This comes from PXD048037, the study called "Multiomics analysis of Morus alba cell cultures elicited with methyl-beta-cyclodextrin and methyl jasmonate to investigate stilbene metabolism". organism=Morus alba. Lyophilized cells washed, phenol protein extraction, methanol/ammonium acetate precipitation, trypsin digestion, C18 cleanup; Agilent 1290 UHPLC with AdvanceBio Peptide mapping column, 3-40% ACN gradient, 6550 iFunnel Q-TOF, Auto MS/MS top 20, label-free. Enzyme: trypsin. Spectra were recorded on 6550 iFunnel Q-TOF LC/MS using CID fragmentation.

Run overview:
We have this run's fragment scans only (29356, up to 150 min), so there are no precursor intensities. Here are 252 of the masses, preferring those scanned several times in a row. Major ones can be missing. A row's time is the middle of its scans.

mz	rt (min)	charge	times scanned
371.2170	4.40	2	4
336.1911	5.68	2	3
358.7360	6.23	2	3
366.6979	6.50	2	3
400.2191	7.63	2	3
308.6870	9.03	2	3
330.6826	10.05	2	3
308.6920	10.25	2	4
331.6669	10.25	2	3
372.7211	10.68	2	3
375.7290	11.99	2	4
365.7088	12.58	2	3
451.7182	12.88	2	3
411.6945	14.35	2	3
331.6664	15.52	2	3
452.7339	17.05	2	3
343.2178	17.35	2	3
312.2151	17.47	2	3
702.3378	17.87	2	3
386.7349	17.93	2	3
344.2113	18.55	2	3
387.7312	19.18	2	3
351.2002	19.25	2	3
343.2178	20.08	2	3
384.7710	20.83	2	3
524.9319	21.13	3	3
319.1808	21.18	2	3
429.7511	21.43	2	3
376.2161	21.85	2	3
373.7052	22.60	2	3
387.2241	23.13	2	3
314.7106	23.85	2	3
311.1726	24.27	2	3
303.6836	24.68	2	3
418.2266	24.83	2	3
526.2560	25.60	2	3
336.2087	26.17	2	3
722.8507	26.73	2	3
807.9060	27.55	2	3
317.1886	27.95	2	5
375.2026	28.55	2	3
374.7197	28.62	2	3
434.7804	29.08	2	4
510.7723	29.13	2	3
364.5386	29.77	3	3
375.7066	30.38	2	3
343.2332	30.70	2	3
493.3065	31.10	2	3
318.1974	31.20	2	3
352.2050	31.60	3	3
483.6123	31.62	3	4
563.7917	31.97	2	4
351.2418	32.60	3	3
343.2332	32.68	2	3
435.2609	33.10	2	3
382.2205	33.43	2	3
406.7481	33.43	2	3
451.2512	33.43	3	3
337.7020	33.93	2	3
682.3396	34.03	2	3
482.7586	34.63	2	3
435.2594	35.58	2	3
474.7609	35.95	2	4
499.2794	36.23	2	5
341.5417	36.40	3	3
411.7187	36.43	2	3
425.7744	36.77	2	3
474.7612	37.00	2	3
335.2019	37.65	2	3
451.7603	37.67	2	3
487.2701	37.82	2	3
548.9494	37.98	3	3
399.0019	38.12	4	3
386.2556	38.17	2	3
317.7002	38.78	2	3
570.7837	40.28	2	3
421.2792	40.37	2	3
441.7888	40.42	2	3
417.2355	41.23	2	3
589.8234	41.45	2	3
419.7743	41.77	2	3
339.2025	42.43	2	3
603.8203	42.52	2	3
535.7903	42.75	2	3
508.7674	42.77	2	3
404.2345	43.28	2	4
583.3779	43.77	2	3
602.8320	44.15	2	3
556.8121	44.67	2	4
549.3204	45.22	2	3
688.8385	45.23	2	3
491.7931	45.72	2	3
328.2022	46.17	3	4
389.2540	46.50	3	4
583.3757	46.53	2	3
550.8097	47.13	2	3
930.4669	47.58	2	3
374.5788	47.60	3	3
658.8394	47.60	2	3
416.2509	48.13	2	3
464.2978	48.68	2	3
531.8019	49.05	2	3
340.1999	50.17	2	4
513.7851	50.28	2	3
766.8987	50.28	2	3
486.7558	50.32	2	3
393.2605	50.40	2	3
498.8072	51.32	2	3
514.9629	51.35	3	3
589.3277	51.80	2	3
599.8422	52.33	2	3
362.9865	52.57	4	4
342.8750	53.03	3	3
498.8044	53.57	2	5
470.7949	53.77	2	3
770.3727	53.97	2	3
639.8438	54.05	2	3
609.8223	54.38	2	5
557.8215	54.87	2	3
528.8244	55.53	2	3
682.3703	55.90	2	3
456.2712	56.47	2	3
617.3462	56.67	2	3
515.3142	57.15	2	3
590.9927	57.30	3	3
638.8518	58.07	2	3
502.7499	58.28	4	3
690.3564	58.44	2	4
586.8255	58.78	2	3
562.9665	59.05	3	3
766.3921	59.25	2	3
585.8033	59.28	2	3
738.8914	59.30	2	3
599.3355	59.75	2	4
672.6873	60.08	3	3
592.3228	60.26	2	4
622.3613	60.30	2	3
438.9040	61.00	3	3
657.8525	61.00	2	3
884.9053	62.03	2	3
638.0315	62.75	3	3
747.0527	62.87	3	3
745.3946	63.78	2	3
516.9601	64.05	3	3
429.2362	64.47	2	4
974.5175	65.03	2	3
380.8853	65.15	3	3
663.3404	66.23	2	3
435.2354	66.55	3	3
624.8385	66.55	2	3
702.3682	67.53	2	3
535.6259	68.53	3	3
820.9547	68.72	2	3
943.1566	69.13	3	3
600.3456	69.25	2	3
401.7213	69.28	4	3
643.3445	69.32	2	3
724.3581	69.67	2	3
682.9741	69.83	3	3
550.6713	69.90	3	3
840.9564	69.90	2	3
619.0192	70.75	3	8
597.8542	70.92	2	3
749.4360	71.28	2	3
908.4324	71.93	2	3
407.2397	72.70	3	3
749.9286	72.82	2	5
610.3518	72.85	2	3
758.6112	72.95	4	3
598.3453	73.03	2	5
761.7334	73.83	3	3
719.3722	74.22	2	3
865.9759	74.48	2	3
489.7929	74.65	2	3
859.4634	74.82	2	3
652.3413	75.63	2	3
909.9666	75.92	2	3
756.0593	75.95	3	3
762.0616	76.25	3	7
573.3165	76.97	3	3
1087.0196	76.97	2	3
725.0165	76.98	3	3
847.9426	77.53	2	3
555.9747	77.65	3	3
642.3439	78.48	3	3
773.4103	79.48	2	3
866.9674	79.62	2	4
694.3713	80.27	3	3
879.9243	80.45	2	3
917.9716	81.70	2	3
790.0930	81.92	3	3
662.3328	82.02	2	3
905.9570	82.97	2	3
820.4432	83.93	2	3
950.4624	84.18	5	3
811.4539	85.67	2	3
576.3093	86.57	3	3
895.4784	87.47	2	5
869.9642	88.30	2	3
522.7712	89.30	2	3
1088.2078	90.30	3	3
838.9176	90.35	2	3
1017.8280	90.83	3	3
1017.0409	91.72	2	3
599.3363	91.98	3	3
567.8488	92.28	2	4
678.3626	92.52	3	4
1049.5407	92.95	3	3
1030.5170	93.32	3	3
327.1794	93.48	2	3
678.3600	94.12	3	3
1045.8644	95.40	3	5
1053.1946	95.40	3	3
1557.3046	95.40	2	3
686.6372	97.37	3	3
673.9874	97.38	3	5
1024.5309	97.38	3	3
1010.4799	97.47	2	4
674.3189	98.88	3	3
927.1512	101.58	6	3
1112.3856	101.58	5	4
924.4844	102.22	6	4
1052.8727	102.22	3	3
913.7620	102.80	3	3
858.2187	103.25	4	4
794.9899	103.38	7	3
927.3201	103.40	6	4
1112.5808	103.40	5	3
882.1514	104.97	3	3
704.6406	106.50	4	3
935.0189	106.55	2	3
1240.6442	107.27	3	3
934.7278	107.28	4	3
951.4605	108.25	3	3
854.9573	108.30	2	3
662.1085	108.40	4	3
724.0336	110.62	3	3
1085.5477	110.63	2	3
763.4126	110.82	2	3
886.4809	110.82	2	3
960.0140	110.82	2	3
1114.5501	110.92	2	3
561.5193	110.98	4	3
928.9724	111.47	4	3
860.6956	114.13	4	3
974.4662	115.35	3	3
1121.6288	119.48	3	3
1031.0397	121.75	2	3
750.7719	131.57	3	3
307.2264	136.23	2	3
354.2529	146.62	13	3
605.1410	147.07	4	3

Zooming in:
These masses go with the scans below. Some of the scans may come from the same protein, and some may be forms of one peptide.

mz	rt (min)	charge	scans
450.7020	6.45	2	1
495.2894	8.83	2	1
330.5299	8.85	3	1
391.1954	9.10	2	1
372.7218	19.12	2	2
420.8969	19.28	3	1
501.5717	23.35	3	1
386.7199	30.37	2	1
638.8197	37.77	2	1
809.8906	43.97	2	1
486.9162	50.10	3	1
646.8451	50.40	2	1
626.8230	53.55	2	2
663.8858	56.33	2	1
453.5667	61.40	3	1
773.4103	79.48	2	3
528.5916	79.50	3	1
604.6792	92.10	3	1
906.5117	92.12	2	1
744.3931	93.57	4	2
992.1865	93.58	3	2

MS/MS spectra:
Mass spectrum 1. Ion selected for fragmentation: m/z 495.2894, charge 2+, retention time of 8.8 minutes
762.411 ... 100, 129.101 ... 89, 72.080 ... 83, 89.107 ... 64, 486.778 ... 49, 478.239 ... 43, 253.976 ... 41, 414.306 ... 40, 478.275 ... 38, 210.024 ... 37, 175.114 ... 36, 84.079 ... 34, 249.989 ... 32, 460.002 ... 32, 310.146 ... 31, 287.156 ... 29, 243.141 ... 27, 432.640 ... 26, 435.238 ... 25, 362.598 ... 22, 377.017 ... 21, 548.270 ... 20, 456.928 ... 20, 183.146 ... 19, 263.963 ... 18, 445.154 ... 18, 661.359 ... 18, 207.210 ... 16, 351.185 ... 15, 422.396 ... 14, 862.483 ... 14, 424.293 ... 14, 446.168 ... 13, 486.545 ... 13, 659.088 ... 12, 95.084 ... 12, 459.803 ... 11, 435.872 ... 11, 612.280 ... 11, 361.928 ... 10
Suggested sequence: KVTITGSQR
How sure: good, 90%
What each peak is: 762.411 = y7; 72.080 = Imm-V; 486.778 = precursor-NH3^2+; 548.270 = y5; 661.359 = y6; 424.293 = b4-H2O

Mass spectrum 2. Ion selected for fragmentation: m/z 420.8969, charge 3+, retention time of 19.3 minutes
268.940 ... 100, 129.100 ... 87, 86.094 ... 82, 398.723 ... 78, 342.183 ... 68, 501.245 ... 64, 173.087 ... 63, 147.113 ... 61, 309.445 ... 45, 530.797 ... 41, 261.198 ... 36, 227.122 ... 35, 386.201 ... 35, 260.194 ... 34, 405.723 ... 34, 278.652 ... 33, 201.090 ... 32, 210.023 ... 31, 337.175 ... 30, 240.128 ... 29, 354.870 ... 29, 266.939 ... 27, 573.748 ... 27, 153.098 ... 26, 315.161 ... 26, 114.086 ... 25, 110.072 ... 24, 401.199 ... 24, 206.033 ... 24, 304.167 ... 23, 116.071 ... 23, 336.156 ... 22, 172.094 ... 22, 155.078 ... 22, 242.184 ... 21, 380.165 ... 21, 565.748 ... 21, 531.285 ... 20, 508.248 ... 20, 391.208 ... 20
Suggested sequence: AELHQVHADIK
How sure: good, 90%
What each peak is: 86.094 = Imm-L/I; 501.245 = b9^2+; 147.113 = y1; 530.797 = y9^2+; 260.194 = y2; 405.723 = y7^2+; 201.090 = b2; 110.072 = Imm-H; 242.184 = y2-H2O; 508.248 = internal-ELHQ

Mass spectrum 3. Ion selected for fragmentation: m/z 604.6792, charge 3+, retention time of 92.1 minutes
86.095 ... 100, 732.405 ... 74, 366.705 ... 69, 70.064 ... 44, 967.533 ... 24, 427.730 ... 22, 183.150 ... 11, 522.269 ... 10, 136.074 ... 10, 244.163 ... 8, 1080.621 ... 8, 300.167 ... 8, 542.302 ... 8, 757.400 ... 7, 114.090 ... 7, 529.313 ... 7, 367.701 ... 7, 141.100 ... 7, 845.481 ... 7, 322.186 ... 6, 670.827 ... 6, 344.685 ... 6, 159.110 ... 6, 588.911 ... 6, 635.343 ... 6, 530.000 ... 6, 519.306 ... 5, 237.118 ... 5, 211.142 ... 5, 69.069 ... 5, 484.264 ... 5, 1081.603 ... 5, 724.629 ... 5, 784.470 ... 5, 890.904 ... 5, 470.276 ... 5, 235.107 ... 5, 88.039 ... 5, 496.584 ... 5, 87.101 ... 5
Suggested sequence: LWAK(carb)SGAPLIPLAEFR
How sure: fair, 65%
Close rivals: (carb)-LWAKSGAPLIPLAEFR - speculative, 5%
Same sequence; the site is what is uncertain.
What each peak is for the first candidate: 86.095 = Imm-L/I; 732.405 = y6; 366.705 = y6^2+; 70.064 = Imm-P; 967.533 = b9; 427.730 = b8^2+; 183.150 = internal-PL-CO; 522.269 = y4; 1080.621 = b10; 300.167 = b2; 542.302 = b4; 757.400 = b7; 845.481 = y7; 322.186 = y2; 635.343 = y5; 519.306 = y9-H2O^2+; 211.142 = internal-PL; 484.264 = b9^2+

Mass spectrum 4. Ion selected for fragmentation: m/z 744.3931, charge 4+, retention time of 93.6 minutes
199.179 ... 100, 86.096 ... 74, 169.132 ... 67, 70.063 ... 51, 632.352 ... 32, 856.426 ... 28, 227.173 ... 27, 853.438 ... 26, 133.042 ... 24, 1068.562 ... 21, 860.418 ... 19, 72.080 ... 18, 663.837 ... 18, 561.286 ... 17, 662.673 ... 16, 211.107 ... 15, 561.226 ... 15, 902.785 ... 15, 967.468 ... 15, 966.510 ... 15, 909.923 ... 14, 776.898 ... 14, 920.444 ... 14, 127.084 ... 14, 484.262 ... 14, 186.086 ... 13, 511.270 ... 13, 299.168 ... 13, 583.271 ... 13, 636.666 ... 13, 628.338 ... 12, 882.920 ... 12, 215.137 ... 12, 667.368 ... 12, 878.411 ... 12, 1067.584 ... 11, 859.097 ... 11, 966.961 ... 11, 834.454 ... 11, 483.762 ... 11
Suggested sequence: LIMGSVSNHVISLAEC(cam)PVTIVK(carb)DSSFK
How sure: speculative, 35%
What each peak is: 199.179 = a2; 86.096 = Imm-L/I; 70.063 = Imm-P; 632.352 = y11^2+; 856.426 = b16^2+; 227.173 = b2; 853.438 = y7; 133.042 = Imm-C(cam); 860.418 = y15-NH3^2+; 72.080 = Imm-V; 966.510 = y8; 776.898 = y13^2+; 484.262 = b5-H2O; 511.270 = b10-NH3^2+; 583.271 = y5; 215.137 = internal-TI; 667.368 = b13-H2O^2+; 1067.584 = y9; 483.762 = y8^2+

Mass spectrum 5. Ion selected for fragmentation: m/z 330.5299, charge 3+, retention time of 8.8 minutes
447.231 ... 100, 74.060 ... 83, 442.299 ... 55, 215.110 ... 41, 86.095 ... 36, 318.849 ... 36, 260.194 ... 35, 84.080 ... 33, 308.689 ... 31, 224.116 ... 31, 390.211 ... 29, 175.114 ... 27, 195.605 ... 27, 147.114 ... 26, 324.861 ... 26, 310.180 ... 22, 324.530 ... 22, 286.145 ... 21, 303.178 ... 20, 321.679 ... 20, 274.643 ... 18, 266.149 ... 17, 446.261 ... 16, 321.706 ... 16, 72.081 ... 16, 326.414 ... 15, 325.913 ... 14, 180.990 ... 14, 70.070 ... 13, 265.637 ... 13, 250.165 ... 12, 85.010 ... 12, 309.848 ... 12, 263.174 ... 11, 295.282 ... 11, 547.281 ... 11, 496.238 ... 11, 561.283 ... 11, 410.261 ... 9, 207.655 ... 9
Suggested sequence: KVTITGSQR
How sure: fair, 80%
What each peak is: 447.231 = y4; 74.060 = Imm-T; 442.299 = b4; 215.110 = y4-H2O^2+; 86.095 = Imm-L/I; 84.080 = Imm-K-NH3; 224.116 = y4^2+; 390.211 = y3; 195.605 = y3^2+; 324.530 = precursor-H2O^3+; 303.178 = y2; 274.643 = y5^2+; 72.081 = Imm-V; 265.637 = y5-H2O^2+; 263.174 = b5-H2O^2+

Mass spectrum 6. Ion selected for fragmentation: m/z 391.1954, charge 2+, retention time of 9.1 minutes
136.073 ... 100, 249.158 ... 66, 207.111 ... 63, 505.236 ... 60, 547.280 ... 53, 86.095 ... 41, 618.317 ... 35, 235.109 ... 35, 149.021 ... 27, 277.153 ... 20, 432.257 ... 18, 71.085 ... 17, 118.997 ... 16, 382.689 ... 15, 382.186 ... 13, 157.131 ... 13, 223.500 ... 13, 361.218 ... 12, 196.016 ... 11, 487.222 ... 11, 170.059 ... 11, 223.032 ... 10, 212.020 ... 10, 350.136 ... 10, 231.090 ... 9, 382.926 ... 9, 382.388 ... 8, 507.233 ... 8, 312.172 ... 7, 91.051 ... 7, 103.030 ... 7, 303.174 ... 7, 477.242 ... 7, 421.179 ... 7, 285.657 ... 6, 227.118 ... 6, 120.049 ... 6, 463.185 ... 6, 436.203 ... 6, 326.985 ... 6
Suggested sequence: YADASVR
How sure: good, 90%
What each peak is: 136.073 = Imm-Y; 207.111 = a2; 547.280 = y5; 618.317 = y6; 235.109 = b2; 432.257 = y4; 382.689 = precursor-NH3^2+; 382.186 = precursor-H2O^2+; 361.218 = y3; 350.136 = b3; 421.179 = b4

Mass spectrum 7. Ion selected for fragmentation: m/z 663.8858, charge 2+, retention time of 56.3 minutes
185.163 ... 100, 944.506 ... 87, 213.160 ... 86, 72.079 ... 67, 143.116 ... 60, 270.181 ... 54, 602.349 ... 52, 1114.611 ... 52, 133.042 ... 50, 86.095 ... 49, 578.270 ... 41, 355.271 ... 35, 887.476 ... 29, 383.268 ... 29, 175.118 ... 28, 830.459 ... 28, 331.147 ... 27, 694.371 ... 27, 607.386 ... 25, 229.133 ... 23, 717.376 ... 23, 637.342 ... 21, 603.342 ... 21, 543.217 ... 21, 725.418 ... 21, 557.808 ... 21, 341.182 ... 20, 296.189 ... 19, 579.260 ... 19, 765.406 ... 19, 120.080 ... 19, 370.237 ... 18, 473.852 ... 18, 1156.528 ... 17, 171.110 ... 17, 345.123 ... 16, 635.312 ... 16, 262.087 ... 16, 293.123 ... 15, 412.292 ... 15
Suggested sequence: LVGIGGIDPGTTVK
How sure: firm, 99%
What each peak is: 185.163 = a2; 944.506 = y10; 213.160 = b2; 72.079 = Imm-V; 270.181 = b3; 602.349 = y6; 1114.611 = y12; 86.095 = Imm-L/I; 355.271 = a4; 887.476 = y9; 383.268 = b4; 830.459 = y8; 717.376 = y7; 725.418 = b8; 557.808 = y12^2+

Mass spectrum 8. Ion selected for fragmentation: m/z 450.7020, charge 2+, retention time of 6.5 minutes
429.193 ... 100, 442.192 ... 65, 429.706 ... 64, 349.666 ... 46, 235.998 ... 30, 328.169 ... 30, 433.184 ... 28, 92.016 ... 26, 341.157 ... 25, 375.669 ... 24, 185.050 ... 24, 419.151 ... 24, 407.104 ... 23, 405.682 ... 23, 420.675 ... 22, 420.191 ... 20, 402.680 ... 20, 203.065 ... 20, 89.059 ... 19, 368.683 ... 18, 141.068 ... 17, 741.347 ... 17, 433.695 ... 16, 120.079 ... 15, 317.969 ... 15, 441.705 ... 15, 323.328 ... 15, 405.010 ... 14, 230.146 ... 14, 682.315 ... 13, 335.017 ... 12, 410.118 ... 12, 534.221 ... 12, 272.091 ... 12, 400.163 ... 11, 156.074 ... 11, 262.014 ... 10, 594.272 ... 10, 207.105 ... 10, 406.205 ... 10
Suggested sequence: none found

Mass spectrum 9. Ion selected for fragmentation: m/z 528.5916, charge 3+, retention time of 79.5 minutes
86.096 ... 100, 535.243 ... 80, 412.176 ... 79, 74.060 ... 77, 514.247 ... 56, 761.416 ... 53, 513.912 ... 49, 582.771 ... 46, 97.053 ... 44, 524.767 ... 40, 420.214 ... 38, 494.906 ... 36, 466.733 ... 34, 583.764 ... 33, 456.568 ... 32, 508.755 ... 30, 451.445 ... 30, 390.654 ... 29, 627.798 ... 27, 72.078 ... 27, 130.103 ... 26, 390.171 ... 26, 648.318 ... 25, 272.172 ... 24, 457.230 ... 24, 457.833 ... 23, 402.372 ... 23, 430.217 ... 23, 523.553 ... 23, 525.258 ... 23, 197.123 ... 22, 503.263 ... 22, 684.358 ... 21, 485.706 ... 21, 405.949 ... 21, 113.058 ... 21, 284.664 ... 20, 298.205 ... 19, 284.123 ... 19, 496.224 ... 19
Suggested sequence: TDIQVLDLLDTGSR with a calcium ion in place of two protons (+37.947 Da) (unlocalised)
How sure: good, 90%
What each peak is: 86.096 = Imm-L/I; 535.243 = y5; 74.060 = a1; 514.247 = y9^2+; 761.416 = y7; 420.214 = y4; 494.906 = y13^3+; 627.798 = y11^2+; 72.078 = Imm-V; 648.318 = y6; 684.358 = y12^2+

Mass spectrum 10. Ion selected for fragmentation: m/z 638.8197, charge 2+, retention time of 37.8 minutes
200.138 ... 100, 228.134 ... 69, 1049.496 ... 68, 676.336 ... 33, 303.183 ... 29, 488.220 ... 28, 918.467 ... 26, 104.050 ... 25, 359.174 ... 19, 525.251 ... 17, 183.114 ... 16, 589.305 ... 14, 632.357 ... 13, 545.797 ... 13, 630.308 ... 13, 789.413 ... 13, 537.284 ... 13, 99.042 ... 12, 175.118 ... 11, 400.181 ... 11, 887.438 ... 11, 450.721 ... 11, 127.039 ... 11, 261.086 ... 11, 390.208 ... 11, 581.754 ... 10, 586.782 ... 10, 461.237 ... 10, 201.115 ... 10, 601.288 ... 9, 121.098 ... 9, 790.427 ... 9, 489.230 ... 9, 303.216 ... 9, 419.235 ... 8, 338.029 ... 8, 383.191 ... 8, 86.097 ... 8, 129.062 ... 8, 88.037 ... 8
Suggested sequence: NIMEISQASGAR
How sure: firm, 99%
What each peak is: 200.138 = a2; 228.134 = b2; 1049.496 = y10; 676.336 = y7; 303.183 = y3; 488.220 = b4; 918.467 = y9; 104.050 = Imm-M; 359.174 = b3; 525.251 = y10^2+; 589.305 = y6; 630.308 = precursor-NH3^2+; 789.413 = y8; 175.118 = y1; 887.438 = b8; 390.208 = y4; 86.097 = Imm-L/I

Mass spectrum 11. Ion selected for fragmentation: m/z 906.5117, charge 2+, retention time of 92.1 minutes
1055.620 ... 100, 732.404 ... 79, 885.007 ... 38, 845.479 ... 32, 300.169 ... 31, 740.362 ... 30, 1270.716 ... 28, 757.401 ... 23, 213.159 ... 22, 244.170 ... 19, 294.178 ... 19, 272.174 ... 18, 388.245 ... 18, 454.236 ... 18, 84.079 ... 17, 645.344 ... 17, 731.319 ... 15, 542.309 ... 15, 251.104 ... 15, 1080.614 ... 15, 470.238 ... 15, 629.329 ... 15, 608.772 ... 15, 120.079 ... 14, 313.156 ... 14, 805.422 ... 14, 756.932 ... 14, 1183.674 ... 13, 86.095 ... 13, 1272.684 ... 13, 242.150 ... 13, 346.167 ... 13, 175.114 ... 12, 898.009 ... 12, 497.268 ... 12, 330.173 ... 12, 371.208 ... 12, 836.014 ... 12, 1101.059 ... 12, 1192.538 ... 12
Suggested sequence: no peptide assigned

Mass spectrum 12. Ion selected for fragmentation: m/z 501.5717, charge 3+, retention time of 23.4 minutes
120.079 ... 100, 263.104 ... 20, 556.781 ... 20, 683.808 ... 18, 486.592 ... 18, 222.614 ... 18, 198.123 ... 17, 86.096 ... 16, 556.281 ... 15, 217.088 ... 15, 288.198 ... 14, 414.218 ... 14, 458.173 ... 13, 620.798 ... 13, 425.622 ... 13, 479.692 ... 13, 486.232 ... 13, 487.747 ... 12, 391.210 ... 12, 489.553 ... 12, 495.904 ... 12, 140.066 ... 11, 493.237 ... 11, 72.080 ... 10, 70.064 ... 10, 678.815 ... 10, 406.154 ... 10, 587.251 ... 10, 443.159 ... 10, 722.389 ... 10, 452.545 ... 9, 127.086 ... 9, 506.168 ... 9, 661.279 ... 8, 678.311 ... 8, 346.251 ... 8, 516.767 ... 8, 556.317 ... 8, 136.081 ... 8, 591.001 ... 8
Suggested sequence: FDEHDRDSVNLR
How sure: good, 90%
What each peak is: 120.079 = Imm-F; 263.104 = b2; 556.781 = y9^2+ iso1; 86.096 = Imm-L/I; 556.281 = y9^2+; 288.198 = y2; 458.173 = b7^2+; 620.798 = y10^2+; 487.747 = y8^2+; 72.080 = Imm-V; 678.815 = y11^2+ iso1; 452.545 = y11^3+; 678.311 = y11^2+

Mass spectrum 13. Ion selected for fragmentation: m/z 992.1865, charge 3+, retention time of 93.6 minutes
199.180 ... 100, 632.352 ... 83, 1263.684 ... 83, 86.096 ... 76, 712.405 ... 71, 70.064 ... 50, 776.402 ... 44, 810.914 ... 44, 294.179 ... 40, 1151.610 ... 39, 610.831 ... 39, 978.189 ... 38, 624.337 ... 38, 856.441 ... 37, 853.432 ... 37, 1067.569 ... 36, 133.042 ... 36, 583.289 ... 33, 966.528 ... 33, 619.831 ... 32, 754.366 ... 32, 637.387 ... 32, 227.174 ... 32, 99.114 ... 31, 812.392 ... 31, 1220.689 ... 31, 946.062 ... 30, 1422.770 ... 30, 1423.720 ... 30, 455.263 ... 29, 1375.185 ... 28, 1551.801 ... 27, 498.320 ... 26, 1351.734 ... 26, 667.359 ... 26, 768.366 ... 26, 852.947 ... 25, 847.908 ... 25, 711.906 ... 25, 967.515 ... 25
Suggested sequence: LIMGSVSNHVISLAEC(cam)PVTIVK(carb)DSSFK
How sure: speculative, 35%
What each peak is: 199.180 = a2; 632.352 = y11^2+; 1263.684 = y11; 86.096 = Imm-L/I; 70.064 = Imm-P; 776.402 = b15^2+; 294.179 = y2; 1151.610 = b11; 610.831 = b12-H2O^2+; 856.441 = b16^2+; 853.432 = y7; 1067.569 = y9; 133.042 = Imm-C(cam); 966.528 = y8; 619.831 = b12^2+; 754.366 = y6; 227.174 = b2; 812.392 = y14^2+; 1422.770 = b14; 1423.720 = y12; 1551.801 = b15; 1351.734 = b13; 667.359 = b13-H2O^2+; 768.366 = y13-NH3^2+; 847.908 = b16-NH3^2+; 711.906 = b14^2+

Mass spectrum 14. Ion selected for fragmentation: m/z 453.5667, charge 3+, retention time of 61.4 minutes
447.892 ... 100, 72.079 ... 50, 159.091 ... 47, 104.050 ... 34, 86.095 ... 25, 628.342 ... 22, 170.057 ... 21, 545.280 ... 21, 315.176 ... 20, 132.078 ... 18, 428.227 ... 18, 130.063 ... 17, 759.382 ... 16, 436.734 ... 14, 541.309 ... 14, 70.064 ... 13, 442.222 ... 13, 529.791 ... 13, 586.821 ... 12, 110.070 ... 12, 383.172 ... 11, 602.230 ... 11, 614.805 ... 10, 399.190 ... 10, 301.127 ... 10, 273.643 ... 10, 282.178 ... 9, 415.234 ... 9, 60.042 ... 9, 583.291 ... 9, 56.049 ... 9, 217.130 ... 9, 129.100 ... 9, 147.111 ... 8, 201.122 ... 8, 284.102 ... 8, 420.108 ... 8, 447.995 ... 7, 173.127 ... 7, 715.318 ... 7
Suggested sequence: WNVSLMSLSGHK
How sure: firm, 99%
What each peak is: 447.892 = precursor-NH3^3+; 72.079 = Imm-V; 159.091 = Imm-W; 104.050 = Imm-M; 86.095 = Imm-L/I; 628.342 = y6; 428.227 = y4; 759.382 = y7; 436.734 = y8^2+; 541.309 = y5; 529.791 = y10^2+; 110.070 = Imm-H; 383.172 = b3-NH3; 301.127 = b2; 583.291 = b5-NH3; 147.111 = y1; 201.122 = internal-SL; 284.102 = b2-NH3; 173.127 = internal-SL-CO

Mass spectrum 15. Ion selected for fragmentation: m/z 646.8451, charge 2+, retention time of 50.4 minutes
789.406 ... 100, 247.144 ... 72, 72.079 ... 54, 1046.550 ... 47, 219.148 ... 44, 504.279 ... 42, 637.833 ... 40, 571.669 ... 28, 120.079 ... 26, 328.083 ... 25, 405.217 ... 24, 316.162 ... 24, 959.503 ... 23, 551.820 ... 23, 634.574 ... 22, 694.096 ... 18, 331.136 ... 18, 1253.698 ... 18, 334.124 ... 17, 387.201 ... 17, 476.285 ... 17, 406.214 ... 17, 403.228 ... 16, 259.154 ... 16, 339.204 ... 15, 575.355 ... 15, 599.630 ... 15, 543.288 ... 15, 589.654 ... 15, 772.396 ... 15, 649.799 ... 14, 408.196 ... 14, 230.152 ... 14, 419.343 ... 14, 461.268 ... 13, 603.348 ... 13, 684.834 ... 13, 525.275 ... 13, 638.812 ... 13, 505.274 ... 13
Suggested sequence: VFSAVGEVTEVR
How sure: firm, 99%
What each peak is: 789.406 = b8; 247.144 = b2; 72.079 = Imm-V; 1046.550 = y10; 219.148 = a2; 504.279 = b5; 637.833 = precursor-H2O^2+; 120.079 = Imm-F; 405.217 = b4; 316.162 = b3-H2O; 959.503 = y9; 387.201 = b4-H2O; 476.285 = a5; 403.228 = y3; 543.288 = b6-H2O; 772.396 = y7-NH3; 603.348 = y5

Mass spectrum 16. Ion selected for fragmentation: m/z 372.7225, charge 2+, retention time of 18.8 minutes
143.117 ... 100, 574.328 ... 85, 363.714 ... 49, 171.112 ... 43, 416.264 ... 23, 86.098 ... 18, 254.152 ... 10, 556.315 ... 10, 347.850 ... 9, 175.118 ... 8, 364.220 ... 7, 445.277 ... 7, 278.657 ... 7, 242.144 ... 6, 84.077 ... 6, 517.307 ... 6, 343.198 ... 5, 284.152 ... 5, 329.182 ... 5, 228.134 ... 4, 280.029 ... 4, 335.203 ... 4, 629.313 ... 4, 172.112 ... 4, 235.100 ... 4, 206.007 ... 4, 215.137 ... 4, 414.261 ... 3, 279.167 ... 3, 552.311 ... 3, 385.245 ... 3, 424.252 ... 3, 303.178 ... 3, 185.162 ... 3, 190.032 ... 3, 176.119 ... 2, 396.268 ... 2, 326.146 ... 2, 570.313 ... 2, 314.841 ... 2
Suggested sequence: GLGTIQR
How sure: good, 95%
What each peak is: 143.117 = a2; 574.328 = y5; 363.714 = precursor-H2O^2+; 171.112 = b2; 416.264 = y3; 86.098 = Imm-L/I; 556.315 = y5-H2O; 175.118 = y1; 517.307 = y4; 343.198 = internal-TIQ; 329.182 = b4; 228.134 = b3; 335.203 = y6-H2O^2+; 215.137 = internal-TI; 552.311 = b6-H2O; 385.245 = internal-LGTI; 424.252 = b5-H2O; 303.178 = y2

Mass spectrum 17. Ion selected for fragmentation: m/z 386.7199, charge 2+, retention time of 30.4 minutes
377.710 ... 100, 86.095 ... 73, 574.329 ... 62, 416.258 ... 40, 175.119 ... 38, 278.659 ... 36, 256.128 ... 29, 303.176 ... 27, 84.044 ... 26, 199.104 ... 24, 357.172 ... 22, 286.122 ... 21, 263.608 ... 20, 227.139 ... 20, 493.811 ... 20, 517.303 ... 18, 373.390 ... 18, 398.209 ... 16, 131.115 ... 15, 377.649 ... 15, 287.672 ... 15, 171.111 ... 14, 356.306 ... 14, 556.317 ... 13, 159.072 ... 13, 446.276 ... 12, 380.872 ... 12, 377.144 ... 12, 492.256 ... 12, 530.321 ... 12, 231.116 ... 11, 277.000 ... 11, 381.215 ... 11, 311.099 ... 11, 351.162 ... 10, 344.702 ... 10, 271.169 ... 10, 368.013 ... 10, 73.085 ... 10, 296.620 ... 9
Against scan 16, this peptide measures about 27.99 Da heavier. The peaks in common include that scan's y1, y2, y3, y4 and y5. Moved by the same mass: scan 16's b2 to 199.104, b3 to 256.128, b4 to 357.172.
Suggested sequence: (fo)-GLGTIQR
How sure: good, 85%
What each peak is: 377.710 = precursor-H2O^2+; 86.095 = Imm-L/I; 574.329 = y5; 416.258 = y3; 175.119 = y1; 278.659 = y5-H2O^2+; 256.128 = b3; 303.176 = y2; 84.044 = Imm-Q-NH3; 199.104 = b2; 357.172 = b4; 517.303 = y4; 287.672 = y5^2+; 171.111 = a2; 556.317 = y5-H2O

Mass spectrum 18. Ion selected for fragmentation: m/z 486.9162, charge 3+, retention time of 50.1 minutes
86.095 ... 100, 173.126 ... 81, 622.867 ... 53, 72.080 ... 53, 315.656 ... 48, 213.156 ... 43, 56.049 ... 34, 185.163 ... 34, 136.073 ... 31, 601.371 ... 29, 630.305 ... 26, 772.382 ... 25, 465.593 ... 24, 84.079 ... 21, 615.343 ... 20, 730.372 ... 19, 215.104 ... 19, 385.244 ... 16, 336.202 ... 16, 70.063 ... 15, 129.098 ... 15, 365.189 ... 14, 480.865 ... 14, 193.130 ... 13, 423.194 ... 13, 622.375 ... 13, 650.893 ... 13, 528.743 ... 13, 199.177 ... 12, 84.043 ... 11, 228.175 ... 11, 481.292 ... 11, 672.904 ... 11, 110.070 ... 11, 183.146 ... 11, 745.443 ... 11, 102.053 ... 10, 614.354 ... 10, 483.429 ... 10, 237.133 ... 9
Suggested sequence: HVVFM(ox)VDETPIR
How sure: firm, 99%
What each peak is: 86.095 = Imm-L/I; 72.080 = Imm-V; 315.656 = b5^2+; 630.305 = b5; 615.343 = y5; 730.372 = y6; 336.202 = b3; 70.063 = Imm-P; 365.189 = b6^2+; 193.130 = y3^2+; 528.743 = b9-H2O^2+; 84.043 = Imm-E-H2O; 110.070 = Imm-H; 237.133 = b2

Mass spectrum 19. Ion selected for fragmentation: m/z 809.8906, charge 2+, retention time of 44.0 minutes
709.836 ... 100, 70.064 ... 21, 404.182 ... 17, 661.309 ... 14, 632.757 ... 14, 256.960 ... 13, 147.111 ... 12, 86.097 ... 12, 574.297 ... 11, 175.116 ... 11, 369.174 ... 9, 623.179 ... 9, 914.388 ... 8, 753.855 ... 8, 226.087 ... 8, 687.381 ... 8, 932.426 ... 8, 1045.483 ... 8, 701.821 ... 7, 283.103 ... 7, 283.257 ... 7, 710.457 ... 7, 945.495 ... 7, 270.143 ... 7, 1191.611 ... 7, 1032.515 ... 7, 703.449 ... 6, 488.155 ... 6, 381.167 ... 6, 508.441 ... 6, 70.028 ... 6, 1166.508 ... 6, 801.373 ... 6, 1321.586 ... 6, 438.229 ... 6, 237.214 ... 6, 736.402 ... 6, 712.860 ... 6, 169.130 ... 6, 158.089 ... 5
Suggested sequence: ISPQDNNYLGINDR
How sure: good, 90%
What each peak is: 709.836 = y12^2+; 70.064 = Imm-P; 404.182 = y3; 661.309 = y11^2+; 86.097 = Imm-L/I; 574.297 = y5; 175.116 = y1; 914.388 = b8-H2O; 687.381 = y6; 932.426 = b8; 1045.483 = b9; 801.373 = precursor-NH3^2+

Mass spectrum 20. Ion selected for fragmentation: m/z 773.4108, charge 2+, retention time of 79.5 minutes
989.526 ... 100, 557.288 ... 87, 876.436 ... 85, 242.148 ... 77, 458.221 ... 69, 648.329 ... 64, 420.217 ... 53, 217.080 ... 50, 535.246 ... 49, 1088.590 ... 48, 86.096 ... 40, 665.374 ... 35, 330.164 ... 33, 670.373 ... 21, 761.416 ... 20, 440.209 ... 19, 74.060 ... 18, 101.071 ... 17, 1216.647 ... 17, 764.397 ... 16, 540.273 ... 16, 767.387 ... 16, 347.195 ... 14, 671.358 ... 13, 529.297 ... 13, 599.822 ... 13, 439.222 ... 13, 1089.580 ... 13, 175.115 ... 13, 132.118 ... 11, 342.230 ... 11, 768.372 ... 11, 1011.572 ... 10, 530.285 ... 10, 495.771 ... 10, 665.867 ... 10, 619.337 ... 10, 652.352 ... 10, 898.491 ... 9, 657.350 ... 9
Against scan 9, this peptide measures about 37.95 Da lighter. Recurring here: scan 9's y4, y5, y6 and y7. Shifted by that mass, divided by the ion's charge: scan 9's y12^2+ to 665.374.
Suggested sequence: TDIQVLDLLDTGSR
How sure: firm, 99%
What each peak is: 989.526 = y9; 557.288 = b5; 876.436 = y8; 242.148 = internal-IQ; 458.221 = b4; 648.329 = y6; 420.217 = y4; 217.080 = b2; 535.246 = y5; 1088.590 = y10; 86.096 = Imm-L/I; 665.374 = y12^2+; 330.164 = b3; 670.373 = b6; 761.416 = y7; 440.209 = b4-H2O; 74.060 = a1; 101.071 = Imm-Q; 1216.647 = y11; 764.397 = precursor-H2O^2+; 540.273 = b5-NH3; 767.387 = b7-H2O; 529.297 = a5; 599.822 = y11-H2O^2+; 175.115 = y1; 768.372 = b7-NH3; 1011.572 = b9; 652.352 = b6-H2O; 898.491 = b8

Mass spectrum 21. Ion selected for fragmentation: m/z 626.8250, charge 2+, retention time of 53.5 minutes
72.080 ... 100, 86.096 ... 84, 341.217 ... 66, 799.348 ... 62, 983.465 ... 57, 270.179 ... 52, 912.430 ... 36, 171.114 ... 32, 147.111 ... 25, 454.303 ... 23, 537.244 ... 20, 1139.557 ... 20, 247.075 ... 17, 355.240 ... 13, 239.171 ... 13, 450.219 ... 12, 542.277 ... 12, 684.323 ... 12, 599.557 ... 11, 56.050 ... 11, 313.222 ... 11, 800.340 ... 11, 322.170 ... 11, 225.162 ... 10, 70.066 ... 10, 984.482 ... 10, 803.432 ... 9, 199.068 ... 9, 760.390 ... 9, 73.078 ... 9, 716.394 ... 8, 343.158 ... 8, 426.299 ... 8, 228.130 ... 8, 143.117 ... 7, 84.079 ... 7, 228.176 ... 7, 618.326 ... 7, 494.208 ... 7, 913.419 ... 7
Suggested sequence: IGVAIDFSESSK
How sure: firm, 99%
What each peak is: 72.080 = Imm-V; 86.096 = Imm-L/I; 341.217 = b4; 799.348 = y7; 983.465 = y9; 270.179 = b3; 912.430 = y8; 171.114 = b2; 147.111 = y1; 454.303 = b5; 537.244 = y5; 1139.557 = y11; 450.219 = y4; 684.323 = y6; 313.222 = a4; 803.432 = b8; 716.394 = b7; 143.117 = a2

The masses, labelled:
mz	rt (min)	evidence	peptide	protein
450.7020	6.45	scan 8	no label	-
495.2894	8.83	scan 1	KVTITGSQR	RNA-binding protein Nova-1 (W9QT90)
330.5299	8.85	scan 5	KVTITGSQR (uncertain)	RNA-binding protein Nova-1 (W9QT90), if the peptide is right
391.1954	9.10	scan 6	YADASVR	Heterogeneous nuclear ribonucleoprotein Q (W9QJ30)
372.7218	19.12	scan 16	GLGTIQR	UspA domain-containing protein (W9RS34)
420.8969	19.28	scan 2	AELHQVHADIK	Protein FLX-like 1 (W9R1J6)
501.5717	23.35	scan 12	FDEHDRDSVNLR	RRM domain-containing protein (W9S9U8)
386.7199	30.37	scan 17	(fo)-GLGTIQR	UspA domain-containing protein (W9RS34)
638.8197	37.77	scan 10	NIMEISQASGAR	RNA-binding protein Nova-1 (W9QT90)
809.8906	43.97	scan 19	ISPQDNNYLGINDR	RNA-binding protein Nova-1 (W9QT90)
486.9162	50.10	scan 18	HVVFM(ox)VDETPIR	Xyloglucan endotransglucosylase/hydrolase (W9S2U9)
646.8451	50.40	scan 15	VFSAVGEVTEVR	Heterogeneous nuclear ribonucleoprotein Q (W9QJ30)
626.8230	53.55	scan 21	IGVAIDFSESSK	UspA domain-containing protein (W9RS34)
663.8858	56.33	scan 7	LVGIGGIDPGTTVK	RRM domain-containing protein (W9S9U8)
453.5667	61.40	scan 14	WNVSLMSLSGHK	cysteine desulfurase (W9RYP8)
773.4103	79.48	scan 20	TDIQVLDLLDTGSR	UspA domain-containing protein (W9RS34)
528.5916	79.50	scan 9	TDIQVLDLLDTGSR plus a calcium ion in place of two protons (+37.947 Da), site not determined	UspA domain-containing protein (W9RS34)
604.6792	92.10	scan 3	LWAK(carb)SGAPLIPLAEFR (uncertain)	UspA domain-containing protein (W9RS34), if the peptide is right
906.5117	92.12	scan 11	no label	-
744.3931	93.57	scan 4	LIMGSVSNHVISLAEC(cam)PVTIVK(carb)DSSFK (only a guess)	UspA domain-containing protein (W9RS34), if the peptide is right
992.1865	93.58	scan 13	LIMGSVSNHVISLAEC(cam)PVTIVK(carb)DSSFK (only a guess)	UspA domain-containing protein (W9RS34), if the peptide is right

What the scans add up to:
- Scans 1, 10 and 19: 3 peptides of RNA-binding protein Nova-1 (L484_007994, W9QT90, Morus notabilis). These scans cover residues 171-184, 290-301 and 318-326 of its 349 residues. Scan 5 may belong here too.
- Scans 6 and 15: 2 peptides of Heterogeneous nuclear ribonucleoprotein Q (L484_008031, W9QJ30, Morus notabilis). These scans cover residues 229-240 and 674-680 of its 791 residues.
- Scans 7 and 12: 2 peptides of RRM domain-containing protein (L484_011845, W9S9U8, Morus notabilis). These scans cover residues 100-113 and 209-220 of its 239 residues.
- Scans 9, 16, 17, 20 and 21: 3 peptides of UspA domain-containing protein (L484_023651, W9RS34, Morus notabilis). These scans cover residues 7-18, 79-92 and 129-135 of its 164 residues. Scans 3, 4 and 13 may belong here too.